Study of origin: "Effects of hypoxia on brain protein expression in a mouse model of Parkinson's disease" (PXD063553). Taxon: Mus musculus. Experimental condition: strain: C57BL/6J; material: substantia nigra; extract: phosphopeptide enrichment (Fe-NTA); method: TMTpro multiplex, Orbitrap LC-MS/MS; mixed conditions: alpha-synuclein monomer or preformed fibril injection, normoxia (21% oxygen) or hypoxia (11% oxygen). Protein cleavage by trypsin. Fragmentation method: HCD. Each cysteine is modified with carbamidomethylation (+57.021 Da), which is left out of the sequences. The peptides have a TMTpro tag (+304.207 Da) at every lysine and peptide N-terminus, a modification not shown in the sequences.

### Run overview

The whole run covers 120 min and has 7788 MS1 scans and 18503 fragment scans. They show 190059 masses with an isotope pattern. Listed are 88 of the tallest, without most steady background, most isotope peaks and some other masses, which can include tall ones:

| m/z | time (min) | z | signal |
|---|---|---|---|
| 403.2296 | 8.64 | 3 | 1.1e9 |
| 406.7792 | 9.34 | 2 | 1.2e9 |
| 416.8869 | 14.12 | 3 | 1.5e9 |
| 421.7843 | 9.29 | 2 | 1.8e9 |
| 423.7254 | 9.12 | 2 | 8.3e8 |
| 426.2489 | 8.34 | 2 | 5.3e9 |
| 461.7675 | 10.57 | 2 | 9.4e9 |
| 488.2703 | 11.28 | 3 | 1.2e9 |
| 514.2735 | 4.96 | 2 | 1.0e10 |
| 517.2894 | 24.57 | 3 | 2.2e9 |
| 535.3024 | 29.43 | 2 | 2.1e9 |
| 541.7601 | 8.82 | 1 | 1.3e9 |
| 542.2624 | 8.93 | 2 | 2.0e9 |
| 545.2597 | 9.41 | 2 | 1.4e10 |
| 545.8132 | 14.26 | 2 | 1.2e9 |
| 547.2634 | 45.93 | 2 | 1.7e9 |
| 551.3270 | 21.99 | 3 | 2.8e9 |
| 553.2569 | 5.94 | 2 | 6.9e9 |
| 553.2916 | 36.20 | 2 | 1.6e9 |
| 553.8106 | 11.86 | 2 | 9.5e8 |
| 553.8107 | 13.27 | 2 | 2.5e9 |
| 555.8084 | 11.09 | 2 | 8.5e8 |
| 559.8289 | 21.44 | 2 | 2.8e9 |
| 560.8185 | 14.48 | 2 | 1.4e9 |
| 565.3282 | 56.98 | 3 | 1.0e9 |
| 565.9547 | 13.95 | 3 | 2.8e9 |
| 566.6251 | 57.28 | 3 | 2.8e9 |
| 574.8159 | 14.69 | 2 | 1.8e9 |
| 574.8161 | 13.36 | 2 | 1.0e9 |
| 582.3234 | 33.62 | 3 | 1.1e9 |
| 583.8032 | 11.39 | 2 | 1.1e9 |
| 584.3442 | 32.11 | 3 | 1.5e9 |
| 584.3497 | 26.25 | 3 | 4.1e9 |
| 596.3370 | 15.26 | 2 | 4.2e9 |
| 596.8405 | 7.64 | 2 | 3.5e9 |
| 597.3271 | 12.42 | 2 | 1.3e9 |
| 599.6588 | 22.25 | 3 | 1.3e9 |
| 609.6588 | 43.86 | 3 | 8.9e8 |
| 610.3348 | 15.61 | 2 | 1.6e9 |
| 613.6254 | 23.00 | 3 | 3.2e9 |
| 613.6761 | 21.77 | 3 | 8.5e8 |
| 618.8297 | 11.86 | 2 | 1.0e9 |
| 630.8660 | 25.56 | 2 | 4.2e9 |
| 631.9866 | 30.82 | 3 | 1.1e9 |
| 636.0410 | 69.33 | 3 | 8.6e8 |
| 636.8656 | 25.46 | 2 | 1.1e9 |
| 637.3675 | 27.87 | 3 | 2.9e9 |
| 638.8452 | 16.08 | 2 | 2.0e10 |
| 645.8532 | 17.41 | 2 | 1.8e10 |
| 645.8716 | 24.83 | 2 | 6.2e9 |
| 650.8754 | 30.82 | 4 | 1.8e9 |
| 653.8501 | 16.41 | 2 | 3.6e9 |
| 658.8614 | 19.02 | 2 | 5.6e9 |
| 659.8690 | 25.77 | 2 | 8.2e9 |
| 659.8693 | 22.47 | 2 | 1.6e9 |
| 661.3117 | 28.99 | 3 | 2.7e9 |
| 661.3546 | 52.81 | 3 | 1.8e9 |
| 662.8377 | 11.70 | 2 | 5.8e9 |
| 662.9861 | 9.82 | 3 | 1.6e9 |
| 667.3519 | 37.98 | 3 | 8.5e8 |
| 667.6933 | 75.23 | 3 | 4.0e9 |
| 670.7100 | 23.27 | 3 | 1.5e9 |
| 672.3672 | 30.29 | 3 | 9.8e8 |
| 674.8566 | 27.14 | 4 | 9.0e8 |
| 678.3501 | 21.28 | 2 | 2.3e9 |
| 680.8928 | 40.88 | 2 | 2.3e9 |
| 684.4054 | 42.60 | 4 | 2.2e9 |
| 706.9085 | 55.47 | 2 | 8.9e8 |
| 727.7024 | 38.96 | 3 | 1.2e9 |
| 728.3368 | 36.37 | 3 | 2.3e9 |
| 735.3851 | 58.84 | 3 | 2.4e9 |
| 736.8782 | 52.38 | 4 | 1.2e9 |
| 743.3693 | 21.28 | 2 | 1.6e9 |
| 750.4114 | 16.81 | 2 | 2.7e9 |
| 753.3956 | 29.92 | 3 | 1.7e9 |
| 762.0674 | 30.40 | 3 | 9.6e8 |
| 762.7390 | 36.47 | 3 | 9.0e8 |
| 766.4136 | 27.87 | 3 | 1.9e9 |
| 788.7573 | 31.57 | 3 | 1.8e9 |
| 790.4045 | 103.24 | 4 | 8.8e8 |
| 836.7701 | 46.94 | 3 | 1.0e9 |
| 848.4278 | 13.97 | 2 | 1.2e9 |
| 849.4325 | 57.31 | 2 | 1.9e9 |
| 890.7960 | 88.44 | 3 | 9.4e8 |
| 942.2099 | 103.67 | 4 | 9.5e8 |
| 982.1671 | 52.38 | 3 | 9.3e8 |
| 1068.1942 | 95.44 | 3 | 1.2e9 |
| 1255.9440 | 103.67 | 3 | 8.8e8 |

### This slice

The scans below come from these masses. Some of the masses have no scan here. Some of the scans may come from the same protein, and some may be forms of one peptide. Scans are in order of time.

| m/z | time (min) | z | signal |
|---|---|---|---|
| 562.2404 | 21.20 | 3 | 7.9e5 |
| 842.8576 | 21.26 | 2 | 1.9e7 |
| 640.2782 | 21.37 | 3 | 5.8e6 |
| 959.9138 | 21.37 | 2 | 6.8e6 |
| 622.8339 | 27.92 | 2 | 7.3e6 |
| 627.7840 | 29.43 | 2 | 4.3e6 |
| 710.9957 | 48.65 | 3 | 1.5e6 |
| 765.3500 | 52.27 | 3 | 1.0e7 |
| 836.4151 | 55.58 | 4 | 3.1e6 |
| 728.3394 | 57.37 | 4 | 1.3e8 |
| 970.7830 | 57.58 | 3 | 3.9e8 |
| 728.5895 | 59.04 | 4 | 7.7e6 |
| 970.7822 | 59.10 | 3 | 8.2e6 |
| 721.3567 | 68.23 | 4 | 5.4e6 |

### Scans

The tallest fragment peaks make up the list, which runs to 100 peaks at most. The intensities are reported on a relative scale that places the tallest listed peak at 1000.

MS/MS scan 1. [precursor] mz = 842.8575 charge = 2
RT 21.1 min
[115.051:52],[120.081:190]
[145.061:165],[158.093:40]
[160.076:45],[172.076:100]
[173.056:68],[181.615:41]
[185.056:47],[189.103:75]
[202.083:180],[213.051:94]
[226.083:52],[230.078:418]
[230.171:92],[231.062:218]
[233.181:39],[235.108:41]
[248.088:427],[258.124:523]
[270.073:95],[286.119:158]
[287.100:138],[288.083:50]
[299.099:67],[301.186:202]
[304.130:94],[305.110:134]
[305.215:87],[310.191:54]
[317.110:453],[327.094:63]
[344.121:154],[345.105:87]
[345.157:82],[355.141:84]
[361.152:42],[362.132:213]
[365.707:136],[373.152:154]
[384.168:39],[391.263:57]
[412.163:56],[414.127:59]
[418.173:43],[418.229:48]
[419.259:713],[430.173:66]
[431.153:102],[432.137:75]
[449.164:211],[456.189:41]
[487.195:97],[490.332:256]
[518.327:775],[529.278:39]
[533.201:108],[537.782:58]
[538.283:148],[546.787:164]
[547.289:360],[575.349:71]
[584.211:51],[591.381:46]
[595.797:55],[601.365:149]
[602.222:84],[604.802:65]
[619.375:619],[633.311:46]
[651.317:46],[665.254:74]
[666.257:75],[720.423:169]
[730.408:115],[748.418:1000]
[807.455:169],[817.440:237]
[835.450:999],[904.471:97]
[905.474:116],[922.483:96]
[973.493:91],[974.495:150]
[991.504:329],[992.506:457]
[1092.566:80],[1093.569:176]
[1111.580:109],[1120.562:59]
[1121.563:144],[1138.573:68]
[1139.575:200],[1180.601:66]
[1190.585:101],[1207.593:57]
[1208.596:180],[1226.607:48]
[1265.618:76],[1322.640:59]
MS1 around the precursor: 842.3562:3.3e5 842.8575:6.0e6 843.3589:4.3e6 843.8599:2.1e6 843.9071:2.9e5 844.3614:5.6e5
ID: NVTESSS(+79.97)FSGGDN
How sure: good
Source protein: Myelin-associated glycoprotein (Mag, P20917)
Peak assignments:
mz,ion
115.051,y1-H2O
120.081,imm. F
145.061,internal SG
173.056,internal GD
202.083,internal SGG
230.078,y2-H2O
231.062,y2-NH3
235.108,internal FS
248.088,y2
287.100,y3-H2O
288.083,y3-NH3
305.110,y3
305.215,tag ion
317.110,internal SGGD
344.121,y4-H2O
345.105,y4-NH3
362.132,y4
391.263,a1
419.259,b1
431.153,y5-H2O
432.137,y5-NH3
449.164,y5
490.332,a2
518.327,b2
591.381,a3
601.365,b3-H2O
619.375,b3
665.254,y7-H3PO4
720.423,a4
730.408,b4-H2O
748.418,b4
807.455,a5
817.440,b5-H2O
835.450,b5
904.471,b6-H2O
922.483,b6
991.504,b7-H3PO4
1138.573,b8-H3PO4

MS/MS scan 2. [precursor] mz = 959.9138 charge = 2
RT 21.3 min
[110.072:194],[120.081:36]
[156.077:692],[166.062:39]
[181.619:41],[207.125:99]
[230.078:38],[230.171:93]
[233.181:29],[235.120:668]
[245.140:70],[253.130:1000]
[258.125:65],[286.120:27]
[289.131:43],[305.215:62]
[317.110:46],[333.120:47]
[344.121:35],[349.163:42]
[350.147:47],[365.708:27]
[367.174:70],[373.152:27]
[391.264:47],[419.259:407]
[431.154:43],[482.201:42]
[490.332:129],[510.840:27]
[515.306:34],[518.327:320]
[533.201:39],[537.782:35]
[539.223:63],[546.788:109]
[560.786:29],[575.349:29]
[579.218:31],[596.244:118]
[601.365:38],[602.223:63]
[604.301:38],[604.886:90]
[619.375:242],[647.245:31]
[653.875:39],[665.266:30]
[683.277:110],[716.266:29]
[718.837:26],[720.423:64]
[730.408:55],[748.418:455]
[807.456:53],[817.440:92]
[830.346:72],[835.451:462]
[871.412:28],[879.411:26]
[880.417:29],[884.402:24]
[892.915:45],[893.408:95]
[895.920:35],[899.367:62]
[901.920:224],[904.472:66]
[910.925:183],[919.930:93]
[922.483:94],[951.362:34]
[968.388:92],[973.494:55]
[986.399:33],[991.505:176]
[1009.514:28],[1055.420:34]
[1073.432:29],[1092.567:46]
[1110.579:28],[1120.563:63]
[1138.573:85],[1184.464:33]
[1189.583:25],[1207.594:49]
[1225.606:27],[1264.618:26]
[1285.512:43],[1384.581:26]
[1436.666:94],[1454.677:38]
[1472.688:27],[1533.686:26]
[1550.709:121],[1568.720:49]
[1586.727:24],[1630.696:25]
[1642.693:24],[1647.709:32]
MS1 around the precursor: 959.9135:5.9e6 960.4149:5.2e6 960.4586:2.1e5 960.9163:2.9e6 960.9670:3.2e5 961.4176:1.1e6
Relative to scan 1, the neutral mass is about 234.11 Da heavier. The peaks in common include that scan's b1, b2, b3, b4, b5 and b6. Moved by the same mass: that scan's y2 to 482.201 (y4 here), y3 to 539.223 (y5 here), y4 to 596.244 (y6 here), y5 to 683.277 (y7 here).
ID: NVTESSS(+79.97)FSGGDNPH
How sure: firm
Source protein: Myelin-associated glycoprotein (Mag, P20917)
Peak assignments:
mz,ion
110.072,imm. H
120.081,imm. F
156.077,y1
230.078,internal DN
235.120,y2-H2O
253.130,y2
305.215,tag ion
317.110,internal SGGD
344.121,internal GGDN
349.163,y3-H2O
350.147,y3-NH3
367.174,y3
391.264,a1
419.259,b1
482.201,y4
490.332,a2
518.327,b2
539.223,y5
579.218,y6-NH3
596.244,y6
601.365,b3-H2O
619.375,b3
665.266,y7-H2O
683.277,y7
720.423,a4
730.408,b4-H2O
748.418,b4
807.456,a5
817.440,b5-H2O
830.346,y8
835.451,b5
899.367,y9-H3PO4
904.472,b6-H2O
910.925,precursor-H3PO4++
922.483,b6
986.399,y10-H3PO4
991.505,b7-H3PO4
1073.432,y11-H3PO4
1138.573,b8-H3PO4
1225.606,b9-H3PO4
1454.677,b12-H3PO4
1568.720,b13-H3PO4

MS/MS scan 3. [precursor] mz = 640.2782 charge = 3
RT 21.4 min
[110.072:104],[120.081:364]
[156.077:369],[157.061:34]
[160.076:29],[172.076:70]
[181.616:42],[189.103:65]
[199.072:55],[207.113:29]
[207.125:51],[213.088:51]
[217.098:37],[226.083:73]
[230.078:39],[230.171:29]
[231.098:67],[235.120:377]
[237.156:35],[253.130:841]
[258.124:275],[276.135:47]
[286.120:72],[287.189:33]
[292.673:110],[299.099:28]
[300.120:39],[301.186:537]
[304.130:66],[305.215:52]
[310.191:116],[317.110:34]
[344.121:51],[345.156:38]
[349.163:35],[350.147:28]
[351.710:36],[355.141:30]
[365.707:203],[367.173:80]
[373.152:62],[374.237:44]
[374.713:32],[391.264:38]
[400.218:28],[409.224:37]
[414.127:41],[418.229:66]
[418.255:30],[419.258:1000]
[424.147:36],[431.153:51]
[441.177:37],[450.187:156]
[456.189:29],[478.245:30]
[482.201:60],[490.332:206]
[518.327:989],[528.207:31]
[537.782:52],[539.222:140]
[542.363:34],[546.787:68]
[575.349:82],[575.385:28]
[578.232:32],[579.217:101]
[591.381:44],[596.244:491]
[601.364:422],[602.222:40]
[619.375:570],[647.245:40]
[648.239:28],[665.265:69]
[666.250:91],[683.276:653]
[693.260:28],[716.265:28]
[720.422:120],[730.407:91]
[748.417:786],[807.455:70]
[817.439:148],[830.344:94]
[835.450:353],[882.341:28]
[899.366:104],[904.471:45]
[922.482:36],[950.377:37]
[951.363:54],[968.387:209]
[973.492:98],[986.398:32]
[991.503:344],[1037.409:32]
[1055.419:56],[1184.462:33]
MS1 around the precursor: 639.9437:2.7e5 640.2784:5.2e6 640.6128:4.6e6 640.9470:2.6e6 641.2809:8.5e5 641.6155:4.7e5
The same neutral mass as scan 2, in a different charge state and at about the same time. Recurring here: that scan's y1, y2, y3, y4, y5, y6, y7 and y8.
ID: NVTESSS(+79.97)FSGGDNPH
How sure: firm
Source protein: Myelin-associated glycoprotein (Mag, P20917)
Peak assignments:
mz,ion
110.072,imm. H
120.081,imm. F
156.077,y1
213.088,internal TE-H2O
230.078,internal DN
231.098,internal TE
235.120,y2-H2O
253.130,y2
305.215,tag ion
317.110,internal SGGD
344.121,internal GGDN
349.163,y3-H2O
350.147,y3-NH3
367.173,y3
391.264,a1
419.258,b1
450.187,y9-H3PO4++
482.201,y4
490.332,a2
518.327,b2
539.222,y5
578.232,y6-H2O
579.217,y6-NH3
591.381,a3
596.244,y6
601.364,b3-H2O
619.375,b3
665.265,y7-H2O
666.250,y7-NH3
683.276,y7
720.422,a4
730.407,b4-H2O
748.417,b4
807.455,a5
817.439,b5-H2O
830.344,y8
835.450,b5
899.366,y9-H3PO4
904.471,b6-H2O
922.482,b6
986.398,y10-H3PO4
991.503,b7-H3PO4

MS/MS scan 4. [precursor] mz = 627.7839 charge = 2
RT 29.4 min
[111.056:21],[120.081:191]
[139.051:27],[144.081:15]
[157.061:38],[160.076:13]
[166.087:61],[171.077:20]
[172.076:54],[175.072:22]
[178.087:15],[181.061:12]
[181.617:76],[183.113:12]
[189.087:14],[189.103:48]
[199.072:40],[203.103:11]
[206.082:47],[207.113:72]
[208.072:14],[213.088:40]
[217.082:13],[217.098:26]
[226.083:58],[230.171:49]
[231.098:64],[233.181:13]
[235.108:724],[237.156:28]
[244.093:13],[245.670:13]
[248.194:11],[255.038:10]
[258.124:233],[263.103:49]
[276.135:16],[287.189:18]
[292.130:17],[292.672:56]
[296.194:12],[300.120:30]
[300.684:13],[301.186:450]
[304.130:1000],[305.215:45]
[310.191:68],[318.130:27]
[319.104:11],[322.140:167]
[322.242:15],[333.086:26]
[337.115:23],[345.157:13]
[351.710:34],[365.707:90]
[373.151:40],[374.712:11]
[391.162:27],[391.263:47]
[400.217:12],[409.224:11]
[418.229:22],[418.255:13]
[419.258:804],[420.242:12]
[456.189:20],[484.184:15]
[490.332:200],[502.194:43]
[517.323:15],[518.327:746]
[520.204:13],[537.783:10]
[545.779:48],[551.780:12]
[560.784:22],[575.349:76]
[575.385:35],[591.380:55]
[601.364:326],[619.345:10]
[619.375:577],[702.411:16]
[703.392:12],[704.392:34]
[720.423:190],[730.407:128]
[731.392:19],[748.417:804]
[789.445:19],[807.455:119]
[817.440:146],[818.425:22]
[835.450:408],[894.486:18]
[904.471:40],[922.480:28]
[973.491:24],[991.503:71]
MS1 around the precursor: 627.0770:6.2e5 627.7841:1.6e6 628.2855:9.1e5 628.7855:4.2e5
Relative to scan 1, the neutral mass is about 430.15 Da lighter. Recurring here: that scan's b1, b2, b3, b4, b5 and b6.
ID: NVTESSS(+79.97)F
How sure: firm
Source protein: Myelin-associated glycoprotein (Mag, P20917)
Peak assignments:
mz,ion
120.081,imm. F
157.061,internal SS-H2O
166.087,y1
175.072,internal SS
189.087,internal ES-CO
199.072,internal ES-H2O
203.103,internal TE-CO
213.088,internal TE-H2O
217.082,internal ES
231.098,internal TE
235.108,y2-H3PO4
255.038,internal SS(+79.97)
300.120,internal TES-H2O
305.215,tag ion
318.130,internal TES
322.140,y3-H3PO4
333.086,y2
391.263,a1
419.258,b1
490.332,a2
518.327,b2
591.380,a3
601.364,b3-H2O
619.375,b3
720.423,a4
730.407,b4-H2O
731.392,b4-NH3
748.417,b4
807.455,a5
817.440,b5-H2O
818.425,b5-NH3
835.450,b5
894.486,a6
904.471,b6-H2O
922.480,b6
991.503,b7-H3PO4

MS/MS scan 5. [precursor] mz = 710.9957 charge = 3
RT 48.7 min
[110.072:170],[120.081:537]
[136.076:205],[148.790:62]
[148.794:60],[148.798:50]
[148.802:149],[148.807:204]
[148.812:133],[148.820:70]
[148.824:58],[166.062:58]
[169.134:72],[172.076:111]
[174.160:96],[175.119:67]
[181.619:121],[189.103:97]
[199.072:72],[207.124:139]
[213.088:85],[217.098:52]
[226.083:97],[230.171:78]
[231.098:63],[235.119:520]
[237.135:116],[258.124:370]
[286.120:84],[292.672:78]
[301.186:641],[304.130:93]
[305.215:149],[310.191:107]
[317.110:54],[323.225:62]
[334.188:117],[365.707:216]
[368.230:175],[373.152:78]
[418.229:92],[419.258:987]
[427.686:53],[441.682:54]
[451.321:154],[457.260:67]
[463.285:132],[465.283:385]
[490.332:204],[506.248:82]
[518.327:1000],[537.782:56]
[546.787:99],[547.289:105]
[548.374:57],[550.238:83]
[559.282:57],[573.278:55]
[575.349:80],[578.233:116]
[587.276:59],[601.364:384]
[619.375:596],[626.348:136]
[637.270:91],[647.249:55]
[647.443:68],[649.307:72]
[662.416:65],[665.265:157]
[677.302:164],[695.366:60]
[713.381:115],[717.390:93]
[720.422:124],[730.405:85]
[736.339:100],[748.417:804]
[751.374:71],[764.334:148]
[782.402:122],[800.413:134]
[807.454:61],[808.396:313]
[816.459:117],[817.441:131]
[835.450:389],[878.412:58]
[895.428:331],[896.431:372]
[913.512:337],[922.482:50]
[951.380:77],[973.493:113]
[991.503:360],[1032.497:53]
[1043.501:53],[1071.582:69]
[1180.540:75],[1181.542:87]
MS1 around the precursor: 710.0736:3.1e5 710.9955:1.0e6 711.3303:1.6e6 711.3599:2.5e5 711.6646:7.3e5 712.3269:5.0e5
Compared with scan 2, this peptide measures about 212.15 Da heavier. Recurring here: that scan's b1, b2, b3, b4, b5 and b6. Shifted by that mass: that scan's y1 to 368.230 (y3 here), y2 to 465.283 (y4 here), y5 to 751.374 (y7 here), y6 to 808.396 (y8 here), y7 to 895.428 (y9 here).
ID: NVTESSS(+79.97)FSGGDNPHVL
How sure: good
Not ruled out: NVTESS(+79.97)SFSGGDNPHVL, speculative
Too few site-determining ions to place the modification firmly.
Source protein: Myelin-associated glycoprotein (Mag, P20917)
Peak assignments for the leading candidate:
mz,ion
110.072,imm. H
120.081,imm. F
207.124,internal PH-CO
213.088,internal TE-H2O
231.098,internal TE
235.119,internal PH
237.135,internal HV
305.215,tag ion
317.110,internal SGGD
334.188,internal PHV
368.230,y3
419.258,b1
465.283,y4
490.332,a2
518.327,b2
601.364,b3-H2O
619.375,b3
720.422,a4
730.405,b4-H2O
748.417,b4
751.374,y7
807.454,a5
808.396,y8
817.441,b5-H2O
835.450,b5
895.428,y9
896.431,y9 isotope
922.482,b6
991.503,b7-H3PO4

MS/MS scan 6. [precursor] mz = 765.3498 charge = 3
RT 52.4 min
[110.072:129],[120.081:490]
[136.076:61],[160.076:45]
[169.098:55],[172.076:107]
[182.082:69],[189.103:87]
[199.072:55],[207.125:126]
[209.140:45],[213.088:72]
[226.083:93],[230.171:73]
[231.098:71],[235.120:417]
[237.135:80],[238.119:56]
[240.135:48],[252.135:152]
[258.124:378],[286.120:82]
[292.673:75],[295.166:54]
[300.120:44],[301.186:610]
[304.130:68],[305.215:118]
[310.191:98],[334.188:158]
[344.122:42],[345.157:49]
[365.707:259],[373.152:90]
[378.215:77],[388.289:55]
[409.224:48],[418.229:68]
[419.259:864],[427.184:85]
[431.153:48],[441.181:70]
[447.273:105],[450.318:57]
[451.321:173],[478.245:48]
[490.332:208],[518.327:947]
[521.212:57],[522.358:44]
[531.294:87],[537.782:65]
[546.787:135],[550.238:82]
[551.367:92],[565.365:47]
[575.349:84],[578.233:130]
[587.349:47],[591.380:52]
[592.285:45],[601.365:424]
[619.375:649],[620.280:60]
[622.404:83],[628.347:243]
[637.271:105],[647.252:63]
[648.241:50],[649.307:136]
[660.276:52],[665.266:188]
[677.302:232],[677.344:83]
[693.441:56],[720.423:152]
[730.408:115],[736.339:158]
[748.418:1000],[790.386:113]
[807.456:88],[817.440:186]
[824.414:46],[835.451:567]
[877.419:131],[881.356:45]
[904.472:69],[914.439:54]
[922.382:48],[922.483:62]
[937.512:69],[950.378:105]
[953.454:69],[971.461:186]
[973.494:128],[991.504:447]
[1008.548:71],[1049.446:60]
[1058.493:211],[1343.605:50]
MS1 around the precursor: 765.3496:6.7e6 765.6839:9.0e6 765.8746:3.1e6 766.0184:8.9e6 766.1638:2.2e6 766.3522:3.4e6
Against scan 5, the neutral mass is about 163.06 Da heavier. The peaks in common include scan 5's b1, b2, b3, b4, b5 and b6. Moved by the same mass: scan 5's y3 to 531.294 (y4 here), y4 to 628.347 (y5 here), y7 to 914.439 (y8 here), y8 to 971.461 (y9 here), y9 to 1058.493 (y10 here).
ID: NVTESSS(+79.97)FSGGDNPHVLY
How sure: good
Not ruled out: NVTESS(+79.97)SFSGGDNPHVLY, speculative
Too few site-determining ions to place the modification firmly.
Source protein: Myelin-associated glycoprotein (Mag, P20917)
Peak assignments for the leading candidate:
mz,ion
110.072,imm. H
120.081,imm. F
136.076,imm. Y
182.082,y1
207.125,internal PH-CO
209.140,internal HV-CO
213.088,internal TE-H2O
231.098,internal TE
235.120,internal PH
237.135,internal HV
295.166,y2
305.215,tag ion
334.188,internal PHV
344.122,internal GGDN
419.259,b1
447.273,internal PHVL
490.332,a2
518.327,b2
531.294,y4
591.380,a3
601.365,b3-H2O
619.375,b3
628.347,y5
720.423,a4
730.408,b4-H2O
748.418,b4
807.456,a5
817.440,b5-H2O
835.451,b5
904.472,b6-H2O
914.439,y8
922.483,b6
953.454,y9-H2O
971.461,y9
991.504,b7-H3PO4
1058.493,y10

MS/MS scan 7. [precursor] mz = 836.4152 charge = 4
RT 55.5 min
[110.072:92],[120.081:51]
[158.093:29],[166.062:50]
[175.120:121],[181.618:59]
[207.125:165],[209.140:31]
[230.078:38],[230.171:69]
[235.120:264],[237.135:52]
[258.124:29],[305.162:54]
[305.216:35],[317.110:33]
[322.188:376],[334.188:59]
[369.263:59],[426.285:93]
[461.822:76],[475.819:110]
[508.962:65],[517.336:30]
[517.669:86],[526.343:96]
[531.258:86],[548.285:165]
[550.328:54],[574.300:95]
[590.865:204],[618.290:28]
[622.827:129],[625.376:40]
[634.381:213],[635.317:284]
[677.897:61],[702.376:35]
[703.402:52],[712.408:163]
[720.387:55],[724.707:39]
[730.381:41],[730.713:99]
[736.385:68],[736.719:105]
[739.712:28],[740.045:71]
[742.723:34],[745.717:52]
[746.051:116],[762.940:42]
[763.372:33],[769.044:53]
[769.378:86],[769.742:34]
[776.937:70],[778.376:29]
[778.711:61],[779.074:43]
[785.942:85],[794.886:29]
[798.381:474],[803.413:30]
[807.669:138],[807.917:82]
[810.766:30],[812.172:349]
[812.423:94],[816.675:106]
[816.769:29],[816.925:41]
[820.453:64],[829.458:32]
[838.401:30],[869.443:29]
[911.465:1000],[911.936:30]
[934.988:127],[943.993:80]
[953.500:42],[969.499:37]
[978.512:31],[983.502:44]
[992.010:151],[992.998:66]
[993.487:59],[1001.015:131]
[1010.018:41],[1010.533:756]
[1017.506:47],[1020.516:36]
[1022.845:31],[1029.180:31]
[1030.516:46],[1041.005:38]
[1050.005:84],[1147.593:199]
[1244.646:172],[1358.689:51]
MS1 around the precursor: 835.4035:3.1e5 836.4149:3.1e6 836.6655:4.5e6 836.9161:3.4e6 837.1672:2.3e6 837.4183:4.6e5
ID: KNVTESSS(+79.97)FSGGDNPHVLYSPEFR
How sure: fair
Not ruled out: KNVTESS(+79.97)SFSGGDNPHVLYSPEFR, speculative; KNVTES(+79.97)SSFSGGDNPHVLYSPEFR, speculative
Too few site-determining ions to place the modification firmly.
Source protein: Myelin-associated glycoprotein (Mag, P20917)
Peak assignments for the leading candidate:
mz,ion
110.072,imm. H
120.081,imm. F
158.093,y1-NH3
175.120,y1
207.125,internal PH-CO
209.140,internal HV-CO
230.078,internal DN
235.120,internal PH
237.135,internal HV
305.162,y2-NH3
305.216,tag ion
317.110,internal SGGD
322.188,y2
334.188,internal PHV
369.263,b1++
426.285,b2++
475.819,b3++
517.336,b4-H2O++
526.343,b4++
531.258,y4-NH3
548.285,y4
574.300,y9++
590.865,b5++
618.290,y5-NH3
622.827,y10++
625.376,b6-H2O++
634.381,b6++
635.317,y5
677.897,b7++
712.408,b8-H3PO4++
778.376,b16+++
778.711,b16+++ isotope
785.942,b9-H3PO4++
798.381,y6
829.458,b10-H3PO4++
869.443,b10-H2O++
911.465,y7
943.993,b13-H3PO4++
1001.015,b14-H3PO4++
1010.533,y8
1041.005,b14-H2O++
1050.005,b14++
1147.593,y9
1244.646,y10
1358.689,y11

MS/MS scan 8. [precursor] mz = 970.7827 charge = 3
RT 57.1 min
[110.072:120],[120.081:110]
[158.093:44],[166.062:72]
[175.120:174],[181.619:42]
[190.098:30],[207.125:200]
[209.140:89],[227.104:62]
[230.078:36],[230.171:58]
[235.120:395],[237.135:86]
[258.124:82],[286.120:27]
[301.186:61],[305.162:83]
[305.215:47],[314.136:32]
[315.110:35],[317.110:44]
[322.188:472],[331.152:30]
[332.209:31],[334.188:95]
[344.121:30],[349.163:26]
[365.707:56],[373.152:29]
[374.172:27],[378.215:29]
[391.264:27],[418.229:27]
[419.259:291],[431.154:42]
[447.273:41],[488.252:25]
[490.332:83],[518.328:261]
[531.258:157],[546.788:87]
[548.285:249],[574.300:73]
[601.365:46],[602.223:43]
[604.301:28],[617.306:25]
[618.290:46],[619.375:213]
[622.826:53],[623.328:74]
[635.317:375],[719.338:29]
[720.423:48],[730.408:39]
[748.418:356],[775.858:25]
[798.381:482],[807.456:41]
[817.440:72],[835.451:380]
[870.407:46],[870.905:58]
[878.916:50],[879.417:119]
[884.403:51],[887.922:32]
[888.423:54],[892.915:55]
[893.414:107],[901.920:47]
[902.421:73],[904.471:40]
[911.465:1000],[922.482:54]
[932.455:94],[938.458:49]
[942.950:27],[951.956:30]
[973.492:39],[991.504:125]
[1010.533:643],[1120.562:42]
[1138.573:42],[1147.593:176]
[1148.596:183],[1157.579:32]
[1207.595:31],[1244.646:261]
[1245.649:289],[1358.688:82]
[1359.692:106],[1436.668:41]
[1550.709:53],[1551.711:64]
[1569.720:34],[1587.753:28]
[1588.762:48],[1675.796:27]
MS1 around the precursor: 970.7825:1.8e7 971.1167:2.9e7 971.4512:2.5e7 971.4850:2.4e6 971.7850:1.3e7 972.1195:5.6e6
Compared with scan 6, this peptide measures about 616.30 Da heavier. Recurring here: that scan's b1, b2, b3, b4, b5 and b6. Moved by the same mass: that scan's y1 to 798.381 (y6 here), y2 to 911.465 (y7 here), y4 to 1147.593 (y9 here), y5 to 1244.646 (y10 here), y9 to 1587.753 (y14 here).
ID: NVTESSS(+79.97)FSGGDNPHVLYSPEFR
How sure: tentative
Not ruled out: NVTESSSFS(+79.97)GGDNPHVLYSPEFR, tentative
Too few site-determining ions to place the modification firmly.
Source protein: Myelin-associated glycoprotein (Mag, P20917)
Peak assignments for the leading candidate:
mz,ion
110.072,imm. H
120.081,imm. F
158.093,y1-NH3
175.120,y1
207.125,internal PH-CO
209.140,internal HV-CO
227.104,internal PE
230.078,internal DN
235.120,internal PH
237.135,internal HV
305.162,y2-NH3
305.215,tag ion
314.136,internal SPE
317.110,internal SGGD
322.188,y2
334.188,internal PHV
344.121,internal GGDN
349.163,internal NPH
374.172,internal PEF
391.264,a1
419.259,b1
447.273,internal PHVL
490.332,a2
518.328,b2
531.258,y4-NH3
548.285,y4
574.300,y9++
601.365,b3-H2O
617.306,y5-H2O
618.290,y5-NH3
619.375,b3
622.826,y10++
623.328,y10++ isotope
635.317,y5
720.423,a4
730.408,b4-H2O
748.418,b4
798.381,y6
807.456,a5
817.440,b5-H2O
835.451,b5
901.920,b15-H3PO4++
902.421,y16-H2O++
904.471,b6-H2O
911.465,y7
922.482,b6
991.504,b7-H3PO4
1010.533,y8
1138.573,b8-H3PO4
1147.593,y9
1148.596,y9 isotope
1244.646,y10
1245.649,y10 isotope
1358.688,y11
1359.692,y11 isotope
1587.753,y14
1588.762,y14 isotope

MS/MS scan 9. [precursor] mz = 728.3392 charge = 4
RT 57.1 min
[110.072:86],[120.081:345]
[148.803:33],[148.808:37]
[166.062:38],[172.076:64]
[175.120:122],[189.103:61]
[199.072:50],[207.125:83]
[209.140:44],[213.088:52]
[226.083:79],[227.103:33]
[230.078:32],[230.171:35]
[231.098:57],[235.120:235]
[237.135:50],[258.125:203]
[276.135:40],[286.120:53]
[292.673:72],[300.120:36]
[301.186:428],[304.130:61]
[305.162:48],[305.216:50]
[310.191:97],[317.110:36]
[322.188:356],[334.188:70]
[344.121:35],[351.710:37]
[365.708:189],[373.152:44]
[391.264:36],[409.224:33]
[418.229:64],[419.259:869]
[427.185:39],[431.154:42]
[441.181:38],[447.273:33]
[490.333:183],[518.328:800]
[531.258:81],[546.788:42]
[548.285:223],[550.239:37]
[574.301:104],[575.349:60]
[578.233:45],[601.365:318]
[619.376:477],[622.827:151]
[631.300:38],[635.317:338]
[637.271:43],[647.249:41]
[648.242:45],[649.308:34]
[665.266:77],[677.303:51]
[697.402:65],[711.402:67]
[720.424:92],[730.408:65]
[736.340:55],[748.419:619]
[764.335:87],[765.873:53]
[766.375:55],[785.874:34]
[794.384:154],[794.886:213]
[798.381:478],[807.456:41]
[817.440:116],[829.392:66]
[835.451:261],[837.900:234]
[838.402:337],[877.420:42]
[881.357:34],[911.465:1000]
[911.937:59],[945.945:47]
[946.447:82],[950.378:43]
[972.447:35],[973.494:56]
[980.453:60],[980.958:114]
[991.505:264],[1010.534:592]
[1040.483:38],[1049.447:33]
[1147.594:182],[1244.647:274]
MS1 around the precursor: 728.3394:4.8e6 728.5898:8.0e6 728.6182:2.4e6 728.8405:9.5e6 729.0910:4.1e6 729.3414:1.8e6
Relative to scan 6, this peptide measures about 616.30 Da heavier. The peaks in common include that scan's b1, b2, b3, b4 and b5. Moved by the same mass: that scan's y1 to 798.381 (y6 here), y2 to 911.465 (y7 here), y4 to 1147.594 (y9 here), y5 to 1244.647 (y10 here).
ID: NVTESSS(+79.97)FSGGDNPHVLYSPEFR
How sure: fair
Not ruled out: NVTESS(+79.97)SFSGGDNPHVLYSPEFR, speculative
Too few site-determining ions to place the modification firmly.
Source protein: Myelin-associated glycoprotein (Mag, P20917)
Peak assignments for the leading candidate:
mz,ion
110.072,imm. H
120.081,imm. F
175.120,y1
207.125,internal PH-CO
209.140,internal HV-CO
213.088,internal TE-H2O
227.103,internal PE
230.078,internal DN
231.098,internal TE
235.120,internal PH
237.135,internal HV
305.162,y2-NH3
305.216,tag ion
317.110,internal SGGD
322.188,y2
334.188,internal PHV
344.121,internal GGDN
391.264,a1
419.259,b1
447.273,internal PHVL
490.333,a2
518.328,b2
531.258,y4-NH3
548.285,y4
574.301,y9++
601.365,b3-H2O
619.376,b3
622.827,y10++
635.317,y5
720.424,a4
730.408,b4-H2O
748.419,b4
765.873,y13++
766.375,y13++ isotope
785.874,y14-NH3++
794.384,y14++
794.886,y14++ isotope
798.381,y6
807.456,a5
817.440,b5-H2O
829.392,y15-NH3++
835.451,b5
837.900,y15++
838.402,y15++ isotope
911.465,y7
945.945,y17-H3PO4++
946.447,y17-H3PO4++ isotope
991.505,b7-H3PO4
1010.534,y8
1147.594,y9
1244.647,y10

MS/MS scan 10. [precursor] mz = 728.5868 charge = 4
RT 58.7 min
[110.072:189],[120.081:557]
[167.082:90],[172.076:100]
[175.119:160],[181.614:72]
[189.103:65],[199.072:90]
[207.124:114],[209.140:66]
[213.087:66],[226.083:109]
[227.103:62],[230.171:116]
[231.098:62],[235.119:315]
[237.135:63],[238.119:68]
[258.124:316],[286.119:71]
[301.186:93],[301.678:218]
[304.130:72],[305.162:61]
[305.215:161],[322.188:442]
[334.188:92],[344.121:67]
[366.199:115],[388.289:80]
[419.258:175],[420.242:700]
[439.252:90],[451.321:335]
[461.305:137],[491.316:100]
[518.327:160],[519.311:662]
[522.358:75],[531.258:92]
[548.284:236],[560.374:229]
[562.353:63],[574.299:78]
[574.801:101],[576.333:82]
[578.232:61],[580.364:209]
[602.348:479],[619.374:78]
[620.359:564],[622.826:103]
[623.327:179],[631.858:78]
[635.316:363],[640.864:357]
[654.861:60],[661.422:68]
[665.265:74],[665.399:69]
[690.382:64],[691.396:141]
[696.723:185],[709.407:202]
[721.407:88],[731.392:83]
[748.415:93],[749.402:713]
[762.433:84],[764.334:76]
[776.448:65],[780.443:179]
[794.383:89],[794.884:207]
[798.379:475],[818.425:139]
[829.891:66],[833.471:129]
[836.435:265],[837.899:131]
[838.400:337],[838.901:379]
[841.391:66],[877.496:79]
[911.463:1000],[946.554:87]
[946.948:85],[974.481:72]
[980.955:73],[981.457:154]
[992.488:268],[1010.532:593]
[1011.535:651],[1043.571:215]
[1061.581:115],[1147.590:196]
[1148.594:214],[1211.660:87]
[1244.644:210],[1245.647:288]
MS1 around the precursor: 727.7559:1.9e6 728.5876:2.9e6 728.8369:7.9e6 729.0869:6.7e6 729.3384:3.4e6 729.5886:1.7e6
ID: N(+0.98)VTES(+79.97)SSFSGGDNPHVLYSPEFR
How sure: good
Source protein: Myelin-associated glycoprotein (Mag, P20917)
Peak assignments:
mz,ion
110.072,imm. H
120.081,imm. F
175.119,y1
207.124,internal PH-CO
209.140,internal HV-CO
213.087,internal TE-H2O
227.103,internal PE
231.098,internal TE
235.119,internal PH
237.135,internal HV
305.162,y2-NH3
305.215,tag ion
322.188,y2
334.188,internal PHV
344.121,internal GGDN
420.242,b1
491.316,a2
519.311,b2
531.258,y4-NH3
548.284,y4
574.299,y9++
574.801,y9++ isotope
602.348,b3-H2O
620.359,b3
622.826,y10++
635.316,y5
721.407,a4
731.392,b4-H2O
749.402,b4
794.383,y14++
798.379,y6
818.425,b5-H3PO4
837.899,y15++
911.463,y7
992.488,b7-H3PO4
1010.532,y8
1011.535,y8 isotope
1147.590,y9
1148.594,y9 isotope
1244.644,y10
1245.647,y10 isotope

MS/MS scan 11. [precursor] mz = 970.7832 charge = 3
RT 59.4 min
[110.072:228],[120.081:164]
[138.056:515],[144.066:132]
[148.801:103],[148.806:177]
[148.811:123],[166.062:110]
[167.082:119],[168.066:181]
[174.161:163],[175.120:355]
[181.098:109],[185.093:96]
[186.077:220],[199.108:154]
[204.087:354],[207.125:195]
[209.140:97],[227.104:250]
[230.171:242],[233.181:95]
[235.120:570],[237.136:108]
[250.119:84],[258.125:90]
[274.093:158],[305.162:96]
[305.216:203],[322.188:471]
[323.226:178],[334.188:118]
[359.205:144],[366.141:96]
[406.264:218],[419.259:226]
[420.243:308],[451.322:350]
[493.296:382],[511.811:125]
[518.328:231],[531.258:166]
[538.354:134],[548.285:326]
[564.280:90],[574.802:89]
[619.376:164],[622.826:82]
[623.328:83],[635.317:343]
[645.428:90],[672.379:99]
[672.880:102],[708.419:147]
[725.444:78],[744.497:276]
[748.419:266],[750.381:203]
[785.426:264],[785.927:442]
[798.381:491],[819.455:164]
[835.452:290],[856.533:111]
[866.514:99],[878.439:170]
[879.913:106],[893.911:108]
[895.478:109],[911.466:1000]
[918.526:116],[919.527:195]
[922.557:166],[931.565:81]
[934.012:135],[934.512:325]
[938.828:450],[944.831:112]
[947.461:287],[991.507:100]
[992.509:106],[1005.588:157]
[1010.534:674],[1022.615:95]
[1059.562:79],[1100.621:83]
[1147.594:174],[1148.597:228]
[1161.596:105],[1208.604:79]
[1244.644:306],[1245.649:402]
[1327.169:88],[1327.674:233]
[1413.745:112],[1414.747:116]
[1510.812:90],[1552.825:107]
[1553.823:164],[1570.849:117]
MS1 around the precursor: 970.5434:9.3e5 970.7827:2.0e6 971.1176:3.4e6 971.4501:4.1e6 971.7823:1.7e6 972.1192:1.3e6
Against scan 10, this peptide measures about 0.99 Da lighter. Shared peaks include scan 10's y4, y5, y6, y7, y8, y9, y10 and y10++. Shifted by that mass: that scan's b1 to 419.259, b2 to 518.328, b3 to 619.376, b4 to 748.419.
ID: NVTESS(+79.97)SFSGGDNPHVLYSPEFR
How sure: tentative
Not ruled out: NVTESSS(+79.97)FSGGDNPHVLYSPEFR, speculative; NVTESSSFS(+79.97)GGDNPHVLYSPEFR, speculative
Too few site-determining ions to place the modification firmly.
Source protein: Myelin-associated glycoprotein (Mag, P20917)
Peak assignments for the leading candidate:
mz,ion
110.072,imm. H
120.081,imm. F
175.120,y1
305.162,y2-NH3
305.216,tag ion
322.188,y2
334.188,internal PHV
419.259,b1
518.328,b2
531.258,y4-NH3
548.285,y4
619.376,b3
622.826,y10++
623.328,y10++ isotope
635.317,y5
748.419,b4
798.381,y6
835.452,b5
911.466,y7
991.507,b7-H3PO4
992.509,b7-H3PO4 isotope
1010.534,y8
1147.594,y9
1148.597,y9 isotope
1244.644,y10
1245.649,y10 isotope

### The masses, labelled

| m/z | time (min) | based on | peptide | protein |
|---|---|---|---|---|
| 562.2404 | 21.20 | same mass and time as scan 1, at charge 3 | NVTESSS(+79.97)FSGGDN | Mag |
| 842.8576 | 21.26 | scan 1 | NVTESSS(+79.97)FSGGDN | Mag |
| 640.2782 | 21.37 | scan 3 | NVTESSS(+79.97)FSGGDNPH | Mag |
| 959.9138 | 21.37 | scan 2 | NVTESSS(+79.97)FSGGDNPH | Mag |
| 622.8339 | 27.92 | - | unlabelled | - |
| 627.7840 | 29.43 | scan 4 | NVTESSS(+79.97)F | Mag |
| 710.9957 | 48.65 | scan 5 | NVTESSS(+79.97)FSGGDNPHVL (site uncertain) | Mag |
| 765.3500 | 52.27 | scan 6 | NVTESSS(+79.97)FSGGDNPHVLY (site uncertain) | Mag |
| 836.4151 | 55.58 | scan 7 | KNVTESSS(+79.97)FSGGDNPHVLYSPEFR (site uncertain) | Mag |
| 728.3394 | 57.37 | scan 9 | NVTESSS(+79.97)FSGGDNPHVLYSPEFR (site uncertain) | Mag |
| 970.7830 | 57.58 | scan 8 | NVTESSS(+79.97)FSGGDNPHVLYSPEFR (site uncertain) | Mag |
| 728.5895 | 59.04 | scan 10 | N(+0.98)VTES(+79.97)SSFSGGDNPHVLYSPEFR | Mag |
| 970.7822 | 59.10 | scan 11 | NVTESS(+79.97)SFSGGDNPHVLYSPEFR (site uncertain) | Mag |
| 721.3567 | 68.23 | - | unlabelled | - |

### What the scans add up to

- Scans 1, 2, 3, 4, 5, 6, 7, 8, 9, 10 and 11: 7 peptides of Myelin-associated glycoprotein (Mag, P20917). These scans cover residues 540-563 of its 627 residues.